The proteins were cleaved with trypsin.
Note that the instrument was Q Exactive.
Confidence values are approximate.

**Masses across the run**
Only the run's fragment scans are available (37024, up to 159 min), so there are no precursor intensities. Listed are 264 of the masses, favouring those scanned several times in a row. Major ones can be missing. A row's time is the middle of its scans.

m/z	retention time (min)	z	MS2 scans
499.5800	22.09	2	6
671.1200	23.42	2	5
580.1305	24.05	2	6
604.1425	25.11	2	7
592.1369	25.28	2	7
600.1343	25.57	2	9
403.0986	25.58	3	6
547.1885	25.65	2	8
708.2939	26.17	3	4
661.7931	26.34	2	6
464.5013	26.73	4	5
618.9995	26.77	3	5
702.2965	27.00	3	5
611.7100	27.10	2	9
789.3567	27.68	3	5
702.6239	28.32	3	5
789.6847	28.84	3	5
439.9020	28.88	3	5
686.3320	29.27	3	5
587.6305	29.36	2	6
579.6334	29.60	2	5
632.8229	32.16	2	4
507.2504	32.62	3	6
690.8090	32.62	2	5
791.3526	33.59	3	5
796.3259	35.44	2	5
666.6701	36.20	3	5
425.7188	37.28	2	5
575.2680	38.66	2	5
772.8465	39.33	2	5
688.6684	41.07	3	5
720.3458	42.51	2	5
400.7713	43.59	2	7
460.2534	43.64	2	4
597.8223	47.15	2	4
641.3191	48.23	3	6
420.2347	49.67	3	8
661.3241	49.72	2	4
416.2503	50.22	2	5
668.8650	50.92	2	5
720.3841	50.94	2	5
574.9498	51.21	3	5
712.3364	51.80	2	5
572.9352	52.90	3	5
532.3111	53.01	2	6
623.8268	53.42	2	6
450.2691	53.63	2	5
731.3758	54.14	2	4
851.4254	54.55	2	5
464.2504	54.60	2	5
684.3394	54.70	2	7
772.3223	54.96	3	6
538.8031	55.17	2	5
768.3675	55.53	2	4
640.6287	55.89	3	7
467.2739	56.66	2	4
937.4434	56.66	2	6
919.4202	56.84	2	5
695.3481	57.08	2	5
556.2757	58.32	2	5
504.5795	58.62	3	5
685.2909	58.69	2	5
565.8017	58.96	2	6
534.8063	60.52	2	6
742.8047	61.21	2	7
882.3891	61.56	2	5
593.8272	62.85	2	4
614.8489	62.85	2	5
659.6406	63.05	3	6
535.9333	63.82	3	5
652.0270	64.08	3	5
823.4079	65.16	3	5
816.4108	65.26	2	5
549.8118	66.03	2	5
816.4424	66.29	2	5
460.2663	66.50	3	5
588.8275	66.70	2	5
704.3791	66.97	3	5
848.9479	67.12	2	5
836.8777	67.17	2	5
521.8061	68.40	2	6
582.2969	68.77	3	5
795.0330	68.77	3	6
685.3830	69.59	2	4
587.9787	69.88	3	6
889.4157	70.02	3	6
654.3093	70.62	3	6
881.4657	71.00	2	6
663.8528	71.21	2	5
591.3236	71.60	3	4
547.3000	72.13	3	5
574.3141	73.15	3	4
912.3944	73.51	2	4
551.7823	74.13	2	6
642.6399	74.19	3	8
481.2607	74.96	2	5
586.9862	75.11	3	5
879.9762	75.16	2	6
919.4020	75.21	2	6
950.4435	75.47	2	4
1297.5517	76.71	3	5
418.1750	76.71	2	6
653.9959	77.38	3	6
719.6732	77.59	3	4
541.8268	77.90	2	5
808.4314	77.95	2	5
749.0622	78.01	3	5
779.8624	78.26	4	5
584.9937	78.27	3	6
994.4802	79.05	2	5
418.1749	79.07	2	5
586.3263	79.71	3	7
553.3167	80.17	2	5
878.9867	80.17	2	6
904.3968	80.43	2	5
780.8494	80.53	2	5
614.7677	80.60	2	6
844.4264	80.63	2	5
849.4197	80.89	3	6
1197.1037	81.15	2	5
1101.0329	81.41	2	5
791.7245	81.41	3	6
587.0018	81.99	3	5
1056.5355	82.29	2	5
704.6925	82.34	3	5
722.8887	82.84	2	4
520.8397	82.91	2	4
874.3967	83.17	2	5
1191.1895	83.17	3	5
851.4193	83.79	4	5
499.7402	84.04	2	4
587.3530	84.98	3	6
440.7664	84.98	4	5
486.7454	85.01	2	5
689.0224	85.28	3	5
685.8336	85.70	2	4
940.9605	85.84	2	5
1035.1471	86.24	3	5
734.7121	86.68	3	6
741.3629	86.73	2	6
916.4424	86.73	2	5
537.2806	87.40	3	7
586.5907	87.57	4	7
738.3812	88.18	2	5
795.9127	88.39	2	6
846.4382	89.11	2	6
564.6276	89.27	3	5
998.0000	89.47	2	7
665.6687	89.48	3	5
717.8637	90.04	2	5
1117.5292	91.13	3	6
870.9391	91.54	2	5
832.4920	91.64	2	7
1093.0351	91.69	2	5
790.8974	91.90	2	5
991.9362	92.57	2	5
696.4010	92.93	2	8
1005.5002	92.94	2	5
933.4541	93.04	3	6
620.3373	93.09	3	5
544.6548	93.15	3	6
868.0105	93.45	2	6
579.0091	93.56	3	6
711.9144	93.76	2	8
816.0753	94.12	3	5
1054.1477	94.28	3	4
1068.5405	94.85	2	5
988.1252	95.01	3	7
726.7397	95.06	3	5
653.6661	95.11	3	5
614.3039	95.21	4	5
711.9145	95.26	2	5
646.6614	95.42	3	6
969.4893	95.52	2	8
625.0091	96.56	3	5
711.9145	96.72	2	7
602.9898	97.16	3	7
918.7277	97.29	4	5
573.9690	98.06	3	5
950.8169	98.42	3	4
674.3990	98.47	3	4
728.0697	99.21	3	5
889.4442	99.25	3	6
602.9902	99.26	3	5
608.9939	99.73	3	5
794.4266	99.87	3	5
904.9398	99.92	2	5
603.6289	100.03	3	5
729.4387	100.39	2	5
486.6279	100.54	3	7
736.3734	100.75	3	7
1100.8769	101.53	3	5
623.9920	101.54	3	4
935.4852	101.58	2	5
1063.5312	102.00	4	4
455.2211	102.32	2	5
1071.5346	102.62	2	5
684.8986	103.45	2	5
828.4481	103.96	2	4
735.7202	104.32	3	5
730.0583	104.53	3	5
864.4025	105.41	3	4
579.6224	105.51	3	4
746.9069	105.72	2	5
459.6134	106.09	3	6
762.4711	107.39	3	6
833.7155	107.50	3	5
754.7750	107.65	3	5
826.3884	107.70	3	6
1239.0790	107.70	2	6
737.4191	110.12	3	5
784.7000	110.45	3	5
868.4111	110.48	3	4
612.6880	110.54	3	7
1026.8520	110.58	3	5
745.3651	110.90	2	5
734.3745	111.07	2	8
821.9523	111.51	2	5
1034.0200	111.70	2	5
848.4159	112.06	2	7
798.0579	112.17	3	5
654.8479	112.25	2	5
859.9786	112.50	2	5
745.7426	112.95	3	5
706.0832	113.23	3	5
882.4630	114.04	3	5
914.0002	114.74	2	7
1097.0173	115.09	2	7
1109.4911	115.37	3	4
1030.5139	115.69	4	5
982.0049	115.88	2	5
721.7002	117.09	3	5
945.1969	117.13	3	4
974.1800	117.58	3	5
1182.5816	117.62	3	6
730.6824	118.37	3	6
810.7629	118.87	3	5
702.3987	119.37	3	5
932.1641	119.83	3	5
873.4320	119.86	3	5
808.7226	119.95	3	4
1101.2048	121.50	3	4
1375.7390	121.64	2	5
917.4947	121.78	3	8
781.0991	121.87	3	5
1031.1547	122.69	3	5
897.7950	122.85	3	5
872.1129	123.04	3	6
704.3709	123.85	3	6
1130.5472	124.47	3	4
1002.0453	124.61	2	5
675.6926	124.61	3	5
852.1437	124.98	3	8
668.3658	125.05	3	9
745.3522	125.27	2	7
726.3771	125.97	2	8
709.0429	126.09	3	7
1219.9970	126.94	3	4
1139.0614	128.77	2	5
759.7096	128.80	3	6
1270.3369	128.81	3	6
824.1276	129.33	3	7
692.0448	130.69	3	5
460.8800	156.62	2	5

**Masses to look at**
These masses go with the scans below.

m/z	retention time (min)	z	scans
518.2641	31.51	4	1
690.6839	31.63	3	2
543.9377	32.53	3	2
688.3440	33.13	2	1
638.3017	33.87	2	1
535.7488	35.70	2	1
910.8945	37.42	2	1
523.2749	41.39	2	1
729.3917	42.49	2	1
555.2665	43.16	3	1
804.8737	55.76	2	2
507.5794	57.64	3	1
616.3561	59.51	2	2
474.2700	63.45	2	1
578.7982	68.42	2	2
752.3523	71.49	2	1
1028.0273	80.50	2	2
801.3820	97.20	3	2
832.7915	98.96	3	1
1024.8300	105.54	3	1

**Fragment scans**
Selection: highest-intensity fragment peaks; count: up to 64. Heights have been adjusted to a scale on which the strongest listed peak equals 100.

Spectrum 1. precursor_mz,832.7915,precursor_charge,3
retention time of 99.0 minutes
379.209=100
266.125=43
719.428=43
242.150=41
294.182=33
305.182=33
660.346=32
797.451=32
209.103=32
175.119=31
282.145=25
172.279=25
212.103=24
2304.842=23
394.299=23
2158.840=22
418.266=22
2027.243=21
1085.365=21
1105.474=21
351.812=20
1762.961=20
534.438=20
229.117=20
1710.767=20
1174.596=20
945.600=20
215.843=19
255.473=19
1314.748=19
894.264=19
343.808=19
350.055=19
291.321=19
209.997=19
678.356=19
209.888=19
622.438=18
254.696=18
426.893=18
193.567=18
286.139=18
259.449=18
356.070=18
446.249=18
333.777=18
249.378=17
Peptide: AHGIPTTPLTSDTSTALLSTILSAK [very likely, 90%]
Interpreted peaks: 209.103 -> b(2), 266.125 -> b(3), 305.182 -> y(3), 379.209 -> b(4), 418.266 -> y(4), 660.346 -> b(7)-H2O, 678.356 -> b(7), 719.428 -> y(7), 945.600 -> y(9)

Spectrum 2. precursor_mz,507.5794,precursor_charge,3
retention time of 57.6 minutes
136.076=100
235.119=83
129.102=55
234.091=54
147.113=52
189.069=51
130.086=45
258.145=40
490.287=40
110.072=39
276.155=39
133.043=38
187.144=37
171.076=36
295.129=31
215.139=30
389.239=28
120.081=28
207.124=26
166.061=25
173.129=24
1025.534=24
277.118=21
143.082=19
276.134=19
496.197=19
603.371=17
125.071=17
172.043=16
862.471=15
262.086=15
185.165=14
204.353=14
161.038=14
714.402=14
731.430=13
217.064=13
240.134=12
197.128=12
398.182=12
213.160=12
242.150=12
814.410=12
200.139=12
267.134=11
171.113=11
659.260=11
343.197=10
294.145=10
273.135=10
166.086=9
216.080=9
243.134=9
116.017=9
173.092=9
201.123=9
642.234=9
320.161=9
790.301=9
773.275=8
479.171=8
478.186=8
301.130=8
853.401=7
Peptide: C[Carbamidomethyl]TPHYMQLTLEK [near certain, 99%]
Interpreted peaks: 110.072 -> imm H, 129.102 -> y(1)-H2O, 130.086 -> y(1)-NH3, 133.043 -> a(1), 136.076 -> imm Y, 147.113 -> y(1), 187.144 -> int(LT-CO), 197.128 -> int(LT-H2O), 207.124 -> int(PH-CO), 215.139 -> int(LT), 234.091 -> a(2), 235.119 -> int(PH), 242.150 -> int(QL), 243.134 -> int(LE), 258.145 -> y(2)-H2O, 262.086 -> b(2), 273.135 -> int(HY-CO), 276.155 -> y(2), 301.130 -> int(HY), 343.197 -> int(QLT), 389.239 -> y(3), 398.182 -> int(PHY), 478.186 -> b(4)-H2O, 490.287 -> y(4), 496.197 -> b(4), 603.371 -> y(5), 659.260 -> b(5), 714.402 -> y(6)-NH3, 731.430 -> y(6), 790.301 -> b(6), 862.471 -> y(7), 1025.534 -> y(8)

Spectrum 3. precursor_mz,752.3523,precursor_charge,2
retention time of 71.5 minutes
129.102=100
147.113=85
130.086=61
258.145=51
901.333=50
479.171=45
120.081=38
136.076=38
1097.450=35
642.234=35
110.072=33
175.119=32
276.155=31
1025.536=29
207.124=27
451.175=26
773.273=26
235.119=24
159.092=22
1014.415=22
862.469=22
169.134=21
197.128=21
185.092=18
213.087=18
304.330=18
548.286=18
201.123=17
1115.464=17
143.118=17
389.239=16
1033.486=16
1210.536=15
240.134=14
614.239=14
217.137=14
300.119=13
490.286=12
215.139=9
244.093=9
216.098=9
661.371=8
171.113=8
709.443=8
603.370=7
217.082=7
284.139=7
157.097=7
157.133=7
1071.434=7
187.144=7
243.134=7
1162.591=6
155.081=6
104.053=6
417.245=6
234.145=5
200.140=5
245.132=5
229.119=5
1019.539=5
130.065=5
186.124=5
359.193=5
Against scan 2, this peptide measures about 17.03 Da lighter. Shared peaks include scan 2's y(1), y(2), y(3), y(4), y(5), y(7) and y(8). Shifted by that mass: scan 2's b(4) to 479.171, b(5) to 642.234, b(6) to 773.273.
Peptide: C[Pyro-carbamidomethyl]TPHYMQLTLEK [likely, 70%]
Interpreted peaks: 104.053 -> imm M, 110.072 -> imm H, 129.102 -> y(1)-H2O, 130.086 -> y(1)-NH3, 136.076 -> imm Y, 147.113 -> y(1), 187.144 -> int(LT-CO), 197.128 -> int(LT-H2O), 207.124 -> int(PH-CO), 215.139 -> int(LT), 235.119 -> int(PH), 243.134 -> int(LE), 258.145 -> y(2)-H2O, 276.155 -> y(2), 389.239 -> y(3), 451.175 -> a(4), 479.171 -> b(4), 490.286 -> y(4), 603.370 -> y(5), 614.239 -> a(5), 642.234 -> b(5), 773.273 -> b(6), 862.469 -> y(7), 901.333 -> b(7), 1014.415 -> b(8), 1025.536 -> y(8), 1097.450 -> b(9)-H2O, 1115.464 -> b(9), 1162.591 -> y(9), 1210.536 -> b(10)-H2O

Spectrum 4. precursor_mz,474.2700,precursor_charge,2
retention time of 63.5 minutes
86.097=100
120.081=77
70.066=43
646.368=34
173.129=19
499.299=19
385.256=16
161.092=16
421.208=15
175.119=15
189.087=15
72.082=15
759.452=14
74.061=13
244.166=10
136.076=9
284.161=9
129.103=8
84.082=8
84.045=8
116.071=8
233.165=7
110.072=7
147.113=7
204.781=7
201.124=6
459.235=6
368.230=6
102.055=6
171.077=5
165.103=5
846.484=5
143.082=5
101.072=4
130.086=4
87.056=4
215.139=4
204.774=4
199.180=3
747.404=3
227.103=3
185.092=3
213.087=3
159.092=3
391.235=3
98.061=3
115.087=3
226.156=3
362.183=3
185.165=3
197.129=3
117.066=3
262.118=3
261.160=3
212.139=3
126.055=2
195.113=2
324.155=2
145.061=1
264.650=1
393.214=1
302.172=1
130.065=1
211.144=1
Peptide: TSLFNPIR [near certain, 99%]
Interpreted peaks: 70.066 -> imm P, 74.061 -> a(1), 86.097 -> imm L/I, 87.056 -> imm N, 120.081 -> imm F, 161.092 -> a(2), 171.077 -> b(2)-H2O, 173.129 -> int(SL-CO), 175.119 -> y(1), 189.087 -> b(2), 201.124 -> int(SL), 211.144 -> int(PI), 233.165 -> int(LF-CO), 261.160 -> int(LF), 262.118 -> int(FN), 284.161 -> b(3)-H2O, 302.172 -> b(3), 368.230 -> y(3)-NH3, 385.256 -> y(3), 499.299 -> y(4), 646.368 -> y(5), 759.452 -> y(6), 846.484 -> y(7)

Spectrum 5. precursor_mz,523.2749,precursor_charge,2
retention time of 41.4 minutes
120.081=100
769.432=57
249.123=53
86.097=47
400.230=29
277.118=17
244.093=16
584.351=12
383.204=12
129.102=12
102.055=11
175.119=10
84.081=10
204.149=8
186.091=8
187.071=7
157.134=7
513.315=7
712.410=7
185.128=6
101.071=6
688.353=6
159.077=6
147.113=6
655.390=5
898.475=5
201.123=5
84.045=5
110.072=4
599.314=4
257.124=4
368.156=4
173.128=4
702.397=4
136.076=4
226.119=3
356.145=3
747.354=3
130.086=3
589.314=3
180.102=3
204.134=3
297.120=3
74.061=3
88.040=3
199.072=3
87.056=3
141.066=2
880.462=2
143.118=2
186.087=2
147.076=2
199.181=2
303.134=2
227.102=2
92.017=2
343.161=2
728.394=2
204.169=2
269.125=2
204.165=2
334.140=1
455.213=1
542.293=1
Peptide: FEGGAAIPQR [near certain, 99%]
Interpreted peaks: 84.045 -> imm E-H2O, 86.097 -> imm L/I, 101.071 -> imm Q, 102.055 -> imm E, 120.081 -> imm F, 157.134 -> int(AI-CO), 159.077 -> int(EG-CO), 175.119 -> y(1), 185.128 -> int(AI), 186.087 -> int(GGA), 187.071 -> int(EG), 226.119 -> int(PQ), 244.093 -> int(EGG), 249.123 -> a(2), 257.124 -> int(GGAA), 277.118 -> b(2), 334.140 -> b(3), 383.204 -> y(3)-NH3, 400.230 -> y(3), 513.315 -> y(4), 584.351 -> y(5), 655.390 -> y(6), 712.410 -> y(7), 769.432 -> y(8), 880.462 -> y(9)-H2O, 898.475 -> y(9)

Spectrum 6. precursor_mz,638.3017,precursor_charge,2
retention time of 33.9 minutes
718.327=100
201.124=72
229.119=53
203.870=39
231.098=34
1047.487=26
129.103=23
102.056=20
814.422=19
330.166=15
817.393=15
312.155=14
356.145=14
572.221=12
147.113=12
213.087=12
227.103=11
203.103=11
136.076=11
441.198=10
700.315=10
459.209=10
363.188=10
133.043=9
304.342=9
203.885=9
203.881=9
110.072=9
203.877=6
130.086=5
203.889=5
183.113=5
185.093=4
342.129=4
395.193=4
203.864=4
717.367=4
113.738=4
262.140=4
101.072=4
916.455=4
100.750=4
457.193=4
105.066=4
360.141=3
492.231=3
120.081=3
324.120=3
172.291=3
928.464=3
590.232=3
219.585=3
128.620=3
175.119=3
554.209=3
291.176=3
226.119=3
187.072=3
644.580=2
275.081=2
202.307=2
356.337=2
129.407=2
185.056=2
Peptide: VETEVPEETDK [near certain, 99%]
Interpreted peaks: 102.056 -> imm E, 129.103 -> y(1)-H2O, 130.086 -> y(1)-NH3, 147.113 -> y(1), 201.124 -> a(2), 203.103 -> int(ET-CO), 213.087 -> int(ET-H2O), 227.103 -> int(PE), 229.119 -> b(2), 231.098 -> int(ET), 262.140 -> y(2), 312.155 -> b(3)-H2O, 330.166 -> b(3), 342.129 -> int(ETE-H2O), 356.145 -> int(PEE), 360.141 -> int(ETE), 363.188 -> y(3), 441.198 -> b(4)-H2O, 457.193 -> int(PEET), 459.209 -> b(4), 492.231 -> y(4), 572.221 -> int(PEETD), 700.315 -> y(6)-H2O, 718.327 -> y(6), 817.393 -> y(7), 1047.487 -> y(9)

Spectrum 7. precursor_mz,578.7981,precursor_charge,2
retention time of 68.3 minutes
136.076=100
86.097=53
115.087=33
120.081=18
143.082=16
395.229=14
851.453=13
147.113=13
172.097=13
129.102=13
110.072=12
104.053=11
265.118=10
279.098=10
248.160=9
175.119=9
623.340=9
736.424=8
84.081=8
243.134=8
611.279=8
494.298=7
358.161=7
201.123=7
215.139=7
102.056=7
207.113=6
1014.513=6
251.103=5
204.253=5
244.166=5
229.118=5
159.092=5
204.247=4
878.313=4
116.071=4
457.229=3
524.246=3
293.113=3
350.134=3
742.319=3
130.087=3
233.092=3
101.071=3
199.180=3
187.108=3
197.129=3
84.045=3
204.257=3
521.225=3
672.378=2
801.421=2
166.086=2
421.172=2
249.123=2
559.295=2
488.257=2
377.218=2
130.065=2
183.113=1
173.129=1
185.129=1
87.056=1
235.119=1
Peptide: AAYDIEVFTK [near certain, 99%]
Interpreted peaks: 84.045 -> imm E-H2O, 84.081 -> imm K-NH3, 86.097 -> imm L/I, 102.056 -> imm E, 115.087 -> a(2), 120.081 -> imm F, 129.102 -> y(1)-H2O, 130.087 -> y(1)-NH3, 136.076 -> imm Y, 143.082 -> b(2), 147.113 -> y(1), 201.123 -> int(DI-CO), 215.139 -> int(IE-CO), 229.118 -> int(DI), 243.134 -> int(IE), 248.160 -> y(2), 249.123 -> int(FT), 251.103 -> int(YD-CO), 279.098 -> int(YD), 350.134 -> int(AYD), 358.161 -> int(DIE), 377.218 -> y(3)-H2O, 395.229 -> y(3), 421.172 -> b(4), 457.229 -> int(DIEV), 494.298 -> y(4), 521.225 -> int(YDIE), 623.340 -> y(5), 736.424 -> y(6), 851.453 -> y(7), 1014.513 -> y(8)

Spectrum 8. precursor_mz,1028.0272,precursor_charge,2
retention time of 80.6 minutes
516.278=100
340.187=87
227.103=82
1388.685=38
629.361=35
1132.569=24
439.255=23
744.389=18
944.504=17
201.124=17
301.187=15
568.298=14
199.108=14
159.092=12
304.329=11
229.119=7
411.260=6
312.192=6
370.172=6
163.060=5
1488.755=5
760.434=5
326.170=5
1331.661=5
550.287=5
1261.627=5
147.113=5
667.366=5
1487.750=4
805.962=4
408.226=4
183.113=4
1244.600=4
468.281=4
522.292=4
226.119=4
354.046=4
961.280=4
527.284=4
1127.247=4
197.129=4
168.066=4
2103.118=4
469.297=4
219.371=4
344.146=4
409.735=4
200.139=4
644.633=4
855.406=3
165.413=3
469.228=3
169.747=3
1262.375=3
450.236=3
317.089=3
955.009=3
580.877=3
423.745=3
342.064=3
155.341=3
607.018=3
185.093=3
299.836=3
Peptide: EVPELVGAQGMSIDLPGGGTK [near certain, 98%]
Interpreted peaks: 147.113 -> y(1), 197.129 -> int(VP), 199.108 -> int(PE-CO), 201.124 -> a(2), 227.103 -> int(PE), 229.119 -> b(2), 326.170 -> b(3), 340.187 -> int(PEL), 370.172 -> int(PGGGT), 439.255 -> int(VPEL), 516.278 -> y(6), 550.287 -> b(5)-H2O, 568.298 -> b(5), 629.361 -> y(7), 667.366 -> b(6), 744.389 -> y(8), 944.504 -> y(10), 1132.569 -> y(12), 1331.661 -> y(14), 1388.685 -> y(15), 1487.750 -> y(16), 1488.755 -> y(16)+i

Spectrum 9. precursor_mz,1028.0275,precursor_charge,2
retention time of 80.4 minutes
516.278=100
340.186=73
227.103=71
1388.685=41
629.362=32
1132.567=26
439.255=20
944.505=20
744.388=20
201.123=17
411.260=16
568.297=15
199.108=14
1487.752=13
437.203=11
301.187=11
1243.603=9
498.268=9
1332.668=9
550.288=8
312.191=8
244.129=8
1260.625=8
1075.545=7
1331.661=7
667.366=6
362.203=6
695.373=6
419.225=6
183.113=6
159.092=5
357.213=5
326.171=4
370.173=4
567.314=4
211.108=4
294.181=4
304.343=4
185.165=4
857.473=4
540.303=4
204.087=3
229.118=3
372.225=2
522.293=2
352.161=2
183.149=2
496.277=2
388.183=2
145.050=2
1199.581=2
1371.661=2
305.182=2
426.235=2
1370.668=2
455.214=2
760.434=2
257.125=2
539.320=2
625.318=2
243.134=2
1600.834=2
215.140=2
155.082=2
The same precursor as scan 8 and at about the same time. Recurring here: that scan's y(6), y(7), y(8), y(10), y(12), y(14), y(15) and y(16).
Peptide: EVPELVGAQGMSIDLPGGGTK [near certain, 99%]
Interpreted peaks: 155.082 -> int(PG), 199.108 -> int(PE-CO), 201.123 -> a(2), 211.108 -> b(2)-H2O, 215.140 -> int(EL-CO), 227.103 -> int(PE), 229.118 -> b(2), 243.134 -> int(EL), 257.125 -> int(GAQ), 305.182 -> y(3), 326.171 -> b(3), 340.186 -> int(PEL), 362.203 -> y(4), 370.173 -> int(PGGGT), 419.225 -> y(5), 437.203 -> b(4)-H2O, 439.255 -> int(VPEL), 455.214 -> b(4), 496.277 -> int(PELVG), 498.268 -> y(6)-H2O, 516.278 -> y(6), 540.303 -> a(5), 550.288 -> b(5)-H2O, 567.314 -> int(PELVGA), 568.297 -> b(5), 629.362 -> y(7), 667.366 -> b(6), 744.388 -> y(8), 857.473 -> y(9), 944.505 -> y(10), 1075.545 -> y(11), 1132.567 -> y(12), 1243.603 -> y(13)-NH3, 1260.625 -> y(13), 1331.661 -> y(14), 1332.668 -> y(14)+i, 1370.668 -> y(15)-H2O, 1371.661 -> y(15)-NH3, 1388.685 -> y(15), 1487.752 -> y(16), 1600.834 -> y(17)

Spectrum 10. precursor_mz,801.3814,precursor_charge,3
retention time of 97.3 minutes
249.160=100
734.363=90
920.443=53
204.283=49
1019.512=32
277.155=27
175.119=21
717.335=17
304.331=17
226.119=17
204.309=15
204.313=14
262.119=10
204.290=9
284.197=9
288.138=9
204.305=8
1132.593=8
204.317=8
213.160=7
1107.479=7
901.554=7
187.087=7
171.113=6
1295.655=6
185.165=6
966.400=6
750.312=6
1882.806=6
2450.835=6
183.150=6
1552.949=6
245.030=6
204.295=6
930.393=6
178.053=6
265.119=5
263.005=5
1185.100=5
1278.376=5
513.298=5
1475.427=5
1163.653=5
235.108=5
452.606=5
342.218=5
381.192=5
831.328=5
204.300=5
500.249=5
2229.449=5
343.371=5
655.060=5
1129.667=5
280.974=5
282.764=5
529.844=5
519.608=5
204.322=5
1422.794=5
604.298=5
Peptide: YIGGDKPGM[Oxidation]GDYLVWPWFER [very likely, 90%]
Interpreted peaks: 171.113 -> int(IG), 175.119 -> y(1), 185.165 -> int(LV-CO), 213.160 -> int(LV), 226.119 -> y(3)²⁺, 249.160 -> a(2), 277.155 -> b(2), 717.335 -> y(5)-NH3, 734.363 -> y(5), 920.443 -> y(6), 1019.512 -> y(7), 1107.479 -> b(11), 1132.593 -> y(8), 1295.655 -> y(9)

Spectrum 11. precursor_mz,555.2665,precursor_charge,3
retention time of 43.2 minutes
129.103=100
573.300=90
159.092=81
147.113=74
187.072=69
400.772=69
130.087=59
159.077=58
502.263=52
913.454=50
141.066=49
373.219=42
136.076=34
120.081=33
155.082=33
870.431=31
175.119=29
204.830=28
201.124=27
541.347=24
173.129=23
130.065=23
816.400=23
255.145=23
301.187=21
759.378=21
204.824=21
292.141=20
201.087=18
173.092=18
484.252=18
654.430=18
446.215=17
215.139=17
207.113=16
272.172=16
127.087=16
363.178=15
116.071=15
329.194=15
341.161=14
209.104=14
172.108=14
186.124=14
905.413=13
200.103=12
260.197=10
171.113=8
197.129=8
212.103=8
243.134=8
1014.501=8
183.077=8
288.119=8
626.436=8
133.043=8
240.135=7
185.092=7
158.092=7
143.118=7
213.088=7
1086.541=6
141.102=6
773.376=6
Peptide: GETPGHATPGWAETPR [near certain, 99%]
Interpreted peaks: 158.092 -> y(1)-NH3, 159.077 -> a(2), 159.092 -> imm W, 175.119 -> y(1), 187.072 -> b(2), 255.145 -> y(2)-NH3, 272.172 -> y(2), 288.119 -> b(3), 292.141 -> int(PGH), 341.161 -> int(PGW), 363.178 -> int(PGHA), 373.219 -> y(3), 484.252 -> y(4)-H2O, 502.263 -> y(4), 573.300 -> y(5), 759.378 -> y(6), 816.400 -> y(7), 905.413 -> b(10), 913.454 -> y(8), 1014.501 -> y(9)

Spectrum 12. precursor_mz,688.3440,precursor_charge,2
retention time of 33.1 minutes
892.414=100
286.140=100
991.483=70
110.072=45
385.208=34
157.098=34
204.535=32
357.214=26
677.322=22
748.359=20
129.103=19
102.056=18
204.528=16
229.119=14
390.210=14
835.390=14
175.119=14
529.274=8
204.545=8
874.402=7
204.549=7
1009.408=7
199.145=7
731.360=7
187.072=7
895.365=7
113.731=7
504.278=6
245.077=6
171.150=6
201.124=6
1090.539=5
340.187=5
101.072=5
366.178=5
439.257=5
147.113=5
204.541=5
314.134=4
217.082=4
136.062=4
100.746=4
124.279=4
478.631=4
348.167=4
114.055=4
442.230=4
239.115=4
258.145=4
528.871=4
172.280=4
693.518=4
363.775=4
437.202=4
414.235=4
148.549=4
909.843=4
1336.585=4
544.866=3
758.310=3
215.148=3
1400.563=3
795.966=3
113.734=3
Peptide: VGEVVGSAGTEGASR [near certain, 99%]
Interpreted peaks: 102.056 -> imm E, 129.103 -> a(2), 157.098 -> b(2), 171.150 -> int(VV-CO), 175.119 -> y(1), 187.072 -> int(GE), 199.145 -> int(VV), 201.124 -> int(EV-CO), 229.119 -> int(EV), 258.145 -> a(3), 286.140 -> b(3), 357.214 -> a(4), 385.208 -> b(4), 390.210 -> y(4), 677.322 -> y(7), 748.359 -> y(8), 835.390 -> y(9), 874.402 -> y(10)-H2O, 892.414 -> y(10), 991.483 -> y(11)

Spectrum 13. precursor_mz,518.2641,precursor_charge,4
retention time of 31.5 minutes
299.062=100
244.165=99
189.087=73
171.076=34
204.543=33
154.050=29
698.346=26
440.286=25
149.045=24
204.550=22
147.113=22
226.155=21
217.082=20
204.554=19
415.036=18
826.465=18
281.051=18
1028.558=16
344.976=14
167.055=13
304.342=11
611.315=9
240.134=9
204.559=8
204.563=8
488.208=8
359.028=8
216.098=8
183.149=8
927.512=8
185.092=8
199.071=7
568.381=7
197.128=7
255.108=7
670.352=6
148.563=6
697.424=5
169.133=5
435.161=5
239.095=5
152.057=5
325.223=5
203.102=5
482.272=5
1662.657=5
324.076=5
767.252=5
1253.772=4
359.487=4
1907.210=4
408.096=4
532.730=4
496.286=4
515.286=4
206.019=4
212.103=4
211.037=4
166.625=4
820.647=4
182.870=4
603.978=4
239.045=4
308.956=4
Peptide: SEDRPIESQTTEEKPVPK [near certain, 99%]
Interpreted peaks: 147.113 -> y(1), 189.087 -> a(2), 199.071 -> b(2)-H2O, 217.082 -> b(2), 226.155 -> y(2)-H2O, 244.165 -> y(2), 325.223 -> y(3)-H2O, 440.286 -> y(4), 482.272 -> int(DRPI), 488.208 -> b(4), 496.286 -> int(RPIE), 568.381 -> y(5), 670.352 -> a(6), 697.424 -> y(6), 698.346 -> b(6), 826.465 -> y(7), 927.512 -> y(8), 1028.558 -> y(9)

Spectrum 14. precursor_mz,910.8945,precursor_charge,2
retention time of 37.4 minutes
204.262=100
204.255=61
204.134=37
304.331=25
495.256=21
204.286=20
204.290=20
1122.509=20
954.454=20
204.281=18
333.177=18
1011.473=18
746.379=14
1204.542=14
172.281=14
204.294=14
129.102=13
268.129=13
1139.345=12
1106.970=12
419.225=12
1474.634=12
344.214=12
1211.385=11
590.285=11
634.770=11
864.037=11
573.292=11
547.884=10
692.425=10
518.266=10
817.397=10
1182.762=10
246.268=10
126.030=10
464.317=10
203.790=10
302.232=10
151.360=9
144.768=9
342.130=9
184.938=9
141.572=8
Peptide: EETEQDVEDGVGNSQGK [very likely, 90%]
Interpreted peaks: 129.102 -> y(1)-H2O, 204.134 -> y(2), 342.130 -> b(3)-H2O, 419.225 -> y(4), 590.285 -> y(6), 746.379 -> y(8), 1204.542 -> y(12)

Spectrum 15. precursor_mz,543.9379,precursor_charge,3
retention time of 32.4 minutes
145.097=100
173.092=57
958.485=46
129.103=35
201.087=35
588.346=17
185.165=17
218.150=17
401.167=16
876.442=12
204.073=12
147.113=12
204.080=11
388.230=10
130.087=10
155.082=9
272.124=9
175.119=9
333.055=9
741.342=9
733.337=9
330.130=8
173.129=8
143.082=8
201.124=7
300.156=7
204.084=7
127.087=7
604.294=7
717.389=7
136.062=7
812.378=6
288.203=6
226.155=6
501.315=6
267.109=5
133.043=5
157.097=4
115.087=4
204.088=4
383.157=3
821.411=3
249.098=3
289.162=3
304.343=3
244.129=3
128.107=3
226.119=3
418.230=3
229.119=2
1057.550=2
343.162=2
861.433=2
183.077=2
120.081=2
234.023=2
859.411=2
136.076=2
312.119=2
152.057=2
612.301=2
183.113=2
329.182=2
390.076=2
Peptide: TAAEAEVPKEGEAEAK [near certain, 99%]
Interpreted peaks: 115.087 -> int(AA-CO), 129.103 -> y(1)-H2O, 130.087 -> y(1)-NH3, 143.082 -> int(AA), 145.097 -> a(2), 147.113 -> y(1), 155.082 -> b(2)-H2O, 173.092 -> b(2), 183.077 -> int(AE-H2O), 201.087 -> int(AE), 201.124 -> y(2)-NH3, 218.150 -> y(2), 226.119 -> b(3)-H2O, 226.155 -> int(PK), 229.119 -> int(EV), 244.129 -> b(3), 272.124 -> int(AAE), 300.156 -> int(AEV), 312.119 -> int(EAE-H2O), 329.182 -> y(3)-H2O, 330.130 -> int(EAE), 343.162 -> int(AAEA), 401.167 -> int(AEAE), 418.230 -> y(4), 604.294 -> y(6), 612.301 -> int(PKEGEA), 733.337 -> y(7), 861.433 -> y(8), 958.485 -> y(9), 1057.550 -> y(10)

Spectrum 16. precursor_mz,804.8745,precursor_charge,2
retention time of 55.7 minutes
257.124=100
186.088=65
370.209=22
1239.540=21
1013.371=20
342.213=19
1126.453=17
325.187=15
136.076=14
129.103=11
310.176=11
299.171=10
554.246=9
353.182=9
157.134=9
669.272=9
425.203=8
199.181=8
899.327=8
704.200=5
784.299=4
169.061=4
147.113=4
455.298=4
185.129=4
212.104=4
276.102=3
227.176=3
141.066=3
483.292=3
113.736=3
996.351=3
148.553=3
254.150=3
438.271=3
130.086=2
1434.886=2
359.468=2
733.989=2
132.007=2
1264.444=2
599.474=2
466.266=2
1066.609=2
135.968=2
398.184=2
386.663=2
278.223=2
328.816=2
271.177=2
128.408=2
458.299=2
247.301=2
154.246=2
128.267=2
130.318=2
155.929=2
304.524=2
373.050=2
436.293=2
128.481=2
Peptide: ANAILINDDDEDYK [near certain, 99%]
Interpreted peaks: 129.103 -> y(1)-H2O, 130.086 -> y(1)-NH3, 136.076 -> imm Y, 147.113 -> y(1), 157.134 -> int(AI-CO), 169.061 -> b(2)-NH3, 185.129 -> int(AI), 186.088 -> b(2), 199.181 -> int(IL-CO), 227.176 -> int(IL), 257.124 -> b(3), 299.171 -> int(NAI), 310.176 -> y(2), 342.213 -> a(4), 353.182 -> b(4)-NH3, 370.209 -> b(4), 425.203 -> y(3), 455.298 -> a(5), 466.266 -> b(5)-NH3, 483.292 -> b(5), 554.246 -> y(4), 669.272 -> y(5), 784.299 -> y(6), 899.327 -> y(7), 996.351 -> y(8)-NH3, 1013.371 -> y(8), 1126.453 -> y(9), 1239.540 -> y(10)

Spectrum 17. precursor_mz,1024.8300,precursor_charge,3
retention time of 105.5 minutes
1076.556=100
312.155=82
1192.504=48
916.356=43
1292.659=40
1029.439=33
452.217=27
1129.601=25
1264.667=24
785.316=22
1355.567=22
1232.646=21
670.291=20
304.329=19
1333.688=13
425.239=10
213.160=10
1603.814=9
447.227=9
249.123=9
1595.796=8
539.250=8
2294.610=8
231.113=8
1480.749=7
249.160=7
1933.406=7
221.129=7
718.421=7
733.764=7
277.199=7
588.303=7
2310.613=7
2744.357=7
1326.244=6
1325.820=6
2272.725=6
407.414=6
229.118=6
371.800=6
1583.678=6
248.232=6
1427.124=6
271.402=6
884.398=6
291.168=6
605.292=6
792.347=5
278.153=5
Peptide: FTLTVRPAENYPVDLYYLMDMSSSMK at M+1 [near certain, 99%]
Interpreted peaks: 221.129 -> a(2), 229.118 -> int(DL), 231.113 -> b(2)-H2O, 249.123 -> b(2), 278.153 -> y(2), 312.155 -> int(PVD), 425.239 -> int(PVDL), 452.217 -> y(4), 539.250 -> y(5), 588.303 -> int(PVDLY), 670.291 -> y(6), 718.421 -> b(6), 785.316 -> y(7), 792.347 -> y(13)²⁺, 916.356 -> y(8), 1029.439 -> y(9), 1129.601 -> b(10), 1192.504 -> y(10), 1264.667 -> a(11), 1292.659 -> b(11), 1355.567 -> y(11), 1583.678 -> y(13), 1603.814 -> b(14)

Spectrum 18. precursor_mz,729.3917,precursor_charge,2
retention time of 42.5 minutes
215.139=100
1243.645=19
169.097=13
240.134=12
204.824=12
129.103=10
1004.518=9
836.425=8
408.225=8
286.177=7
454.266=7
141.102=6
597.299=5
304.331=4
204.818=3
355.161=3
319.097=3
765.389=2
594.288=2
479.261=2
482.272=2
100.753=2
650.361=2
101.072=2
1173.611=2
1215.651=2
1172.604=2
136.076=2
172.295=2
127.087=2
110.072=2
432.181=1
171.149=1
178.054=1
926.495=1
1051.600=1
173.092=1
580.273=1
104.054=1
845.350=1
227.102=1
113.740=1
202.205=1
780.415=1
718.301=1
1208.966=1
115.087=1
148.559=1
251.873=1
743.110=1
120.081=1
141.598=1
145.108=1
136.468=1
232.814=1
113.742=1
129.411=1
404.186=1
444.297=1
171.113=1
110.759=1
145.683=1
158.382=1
Peptide: GGKPEQPAAPAPAAPV [very likely, 90%]
Interpreted peaks: 101.072 -> imm Q, 141.102 -> int(PA-CO), 169.097 -> int(PA), 215.139 -> y(2), 227.102 -> int(PE), 240.134 -> int(PAA), 286.177 -> y(3), 355.161 -> int(PEQ), 408.225 -> int(PAAPA), 454.266 -> y(5), 580.273 -> b(6)-NH3, 594.288 -> int(PEQPAA), 597.299 -> b(6), 765.389 -> b(8), 836.425 -> b(9), 1004.518 -> b(11), 1172.604 -> b(13), 1173.611 -> b(13)+i, 1215.651 -> a(14), 1243.645 -> b(14)

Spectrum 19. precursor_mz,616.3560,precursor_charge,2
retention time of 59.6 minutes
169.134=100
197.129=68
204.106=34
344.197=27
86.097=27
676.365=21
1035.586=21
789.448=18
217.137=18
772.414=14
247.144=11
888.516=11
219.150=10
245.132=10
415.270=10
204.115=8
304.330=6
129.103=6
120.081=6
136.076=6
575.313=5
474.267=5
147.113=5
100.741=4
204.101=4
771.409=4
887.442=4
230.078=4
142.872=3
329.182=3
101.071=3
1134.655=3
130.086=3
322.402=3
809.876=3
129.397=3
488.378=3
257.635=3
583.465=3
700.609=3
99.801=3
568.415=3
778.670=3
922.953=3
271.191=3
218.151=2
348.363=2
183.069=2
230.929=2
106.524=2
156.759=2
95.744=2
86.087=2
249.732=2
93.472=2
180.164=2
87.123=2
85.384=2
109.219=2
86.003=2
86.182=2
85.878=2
Peptide: PVFVITTGAQAK [near certain, 99%]
Interpreted peaks: 86.097 -> imm L/I, 101.071 -> imm Q, 120.081 -> imm F, 129.103 -> y(1)-H2O, 130.086 -> y(1)-NH3, 147.113 -> y(1), 169.134 -> a(2), 197.129 -> b(2), 218.151 -> y(2), 219.150 -> int(VF-CO), 247.144 -> int(VF), 329.182 -> y(3)-NH3, 344.197 -> b(3), 474.267 -> y(5), 575.313 -> y(6), 676.365 -> y(7), 772.414 -> y(8)-NH3, 789.448 -> y(8), 888.516 -> y(9), 1035.586 -> y(10), 1134.655 -> y(11)

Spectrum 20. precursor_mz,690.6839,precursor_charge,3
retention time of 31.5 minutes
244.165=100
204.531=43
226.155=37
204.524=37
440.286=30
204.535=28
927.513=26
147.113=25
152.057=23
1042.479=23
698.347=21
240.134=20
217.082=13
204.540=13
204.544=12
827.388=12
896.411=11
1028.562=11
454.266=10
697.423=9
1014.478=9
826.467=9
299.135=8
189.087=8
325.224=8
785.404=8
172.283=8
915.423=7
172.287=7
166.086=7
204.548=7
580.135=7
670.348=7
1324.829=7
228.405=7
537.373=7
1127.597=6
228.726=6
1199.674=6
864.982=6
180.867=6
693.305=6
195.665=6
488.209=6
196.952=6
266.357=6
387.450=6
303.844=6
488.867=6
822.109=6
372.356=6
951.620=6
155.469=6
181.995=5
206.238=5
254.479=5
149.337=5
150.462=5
The same neutral mass as scan 13, in a different charge state and at about the same time. Recurring here: that scan's b(6), y(1), y(2), y(4), y(6), y(7), y(8) and y(9).
Peptide: SEDRPIESQTTEEKPVPK [near certain, 99%]
Interpreted peaks: 147.113 -> y(1), 189.087 -> a(2), 217.082 -> b(2), 226.155 -> y(2)-H2O, 244.165 -> y(2), 325.224 -> y(3)-H2O, 440.286 -> y(4), 454.266 -> int(EKPV), 488.209 -> b(4), 670.348 -> a(6), 697.423 -> y(6), 698.347 -> b(6), 826.467 -> y(7), 827.388 -> b(7), 896.411 -> b(8)-H2O, 927.513 -> y(8), 1014.478 -> a(9), 1028.562 -> y(9), 1042.479 -> b(9)

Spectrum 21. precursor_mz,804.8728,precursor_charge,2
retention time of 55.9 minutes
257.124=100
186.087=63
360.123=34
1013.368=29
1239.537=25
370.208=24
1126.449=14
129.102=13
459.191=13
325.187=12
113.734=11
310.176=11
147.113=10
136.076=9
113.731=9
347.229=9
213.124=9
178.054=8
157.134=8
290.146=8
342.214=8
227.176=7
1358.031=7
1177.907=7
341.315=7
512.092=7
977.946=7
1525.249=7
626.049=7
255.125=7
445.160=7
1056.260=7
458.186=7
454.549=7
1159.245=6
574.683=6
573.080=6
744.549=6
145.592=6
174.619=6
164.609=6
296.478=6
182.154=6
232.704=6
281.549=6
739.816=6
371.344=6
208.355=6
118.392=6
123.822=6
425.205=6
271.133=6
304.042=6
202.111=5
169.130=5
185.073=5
The same precursor as scan 16 and at about the same time. Recurring here: scan 16's b(3), b(4), y(1), y(2), y(3), y(8), y(9) and y(10).
Peptide: ANAILINDDDEDYK [near certain, 99%]
Interpreted peaks: 129.102 -> y(1)-H2O, 136.076 -> imm Y, 147.113 -> y(1), 186.087 -> b(2), 227.176 -> int(IL), 257.124 -> b(3), 310.176 -> y(2), 342.214 -> a(4), 370.208 -> b(4), 425.205 -> y(3), 458.186 -> int(INDD), 1013.368 -> y(8), 1126.449 -> y(9), 1239.537 -> y(10)

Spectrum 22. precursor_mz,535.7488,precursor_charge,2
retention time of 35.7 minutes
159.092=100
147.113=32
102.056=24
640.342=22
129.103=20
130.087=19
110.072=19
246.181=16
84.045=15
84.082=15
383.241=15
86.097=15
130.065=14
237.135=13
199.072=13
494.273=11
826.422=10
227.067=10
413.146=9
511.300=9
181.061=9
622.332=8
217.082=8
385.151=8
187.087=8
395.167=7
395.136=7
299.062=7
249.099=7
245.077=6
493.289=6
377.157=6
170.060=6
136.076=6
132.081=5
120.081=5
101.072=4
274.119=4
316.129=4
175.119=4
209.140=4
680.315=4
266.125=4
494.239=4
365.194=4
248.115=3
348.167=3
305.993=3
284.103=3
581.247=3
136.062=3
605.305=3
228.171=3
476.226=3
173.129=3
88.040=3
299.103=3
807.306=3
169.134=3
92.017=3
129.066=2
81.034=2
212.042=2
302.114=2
Peptide: EDWEQHVK [near certain, 99%]
Interpreted peaks: 84.045 -> imm E-H2O, 84.082 -> imm K-NH3, 88.040 -> imm D, 101.072 -> imm Q, 102.056 -> a(1), 110.072 -> imm H, 129.103 -> y(1)-H2O, 130.087 -> y(1)-NH3, 147.113 -> y(1), 159.092 -> imm W, 209.140 -> int(HV-CO), 217.082 -> a(2), 227.067 -> b(2)-H2O, 228.171 -> y(2)-H2O, 237.135 -> int(HV), 245.077 -> b(2), 246.181 -> y(2), 266.125 -> int(QH), 274.119 -> int(DW-CO), 302.114 -> int(DW), 316.129 -> int(WE), 365.194 -> int(QHV), 377.157 -> int(EQH-H2O), 383.241 -> y(3), 395.167 -> int(EQH), 413.146 -> b(3)-H2O, 493.289 -> y(4)-H2O, 494.239 -> int(EQHV), 494.273 -> y(4)-NH3, 511.300 -> y(4), 581.247 -> int(WEQH), 622.332 -> y(5)-H2O, 640.342 -> y(5), 807.306 -> b(6)-H2O, 826.422 -> y(6)

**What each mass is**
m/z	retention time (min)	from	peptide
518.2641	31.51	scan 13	SEDRPIESQTTEEKPVPK
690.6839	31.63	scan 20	SEDRPIESQTTEEKPVPK
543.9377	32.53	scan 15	TAAEAEVPKEGEAEAK
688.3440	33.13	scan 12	VGEVVGSAGTEGASR
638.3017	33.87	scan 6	VETEVPEETDK
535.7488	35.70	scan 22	EDWEQHVK
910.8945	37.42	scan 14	EETEQDVEDGVGNSQGK
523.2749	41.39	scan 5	FEGGAAIPQR
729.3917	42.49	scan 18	GGKPEQPAAPAPAAPV
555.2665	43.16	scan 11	GETPGHATPGWAETPR
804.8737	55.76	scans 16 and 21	ANAILINDDDEDYK
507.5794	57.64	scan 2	C[Carbamidomethyl]TPHYMQLTLEK
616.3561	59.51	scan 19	PVFVITTGAQAK
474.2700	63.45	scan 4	TSLFNPIR
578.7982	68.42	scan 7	AAYDIEVFTK
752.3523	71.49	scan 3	C[Pyro-carbamidomethyl]TPHYMQLTLEK (uncertain)
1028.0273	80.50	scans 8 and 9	EVPELVGAQGMSIDLPGGGTK
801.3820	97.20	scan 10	YIGGDKPGM[Oxidation]GDYLVWPWFER
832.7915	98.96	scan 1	AHGIPTTPLTSDTSTALLSTILSAK
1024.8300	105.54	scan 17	FTLTVRPAENYPVDLYYLMDMSSSMK at M+1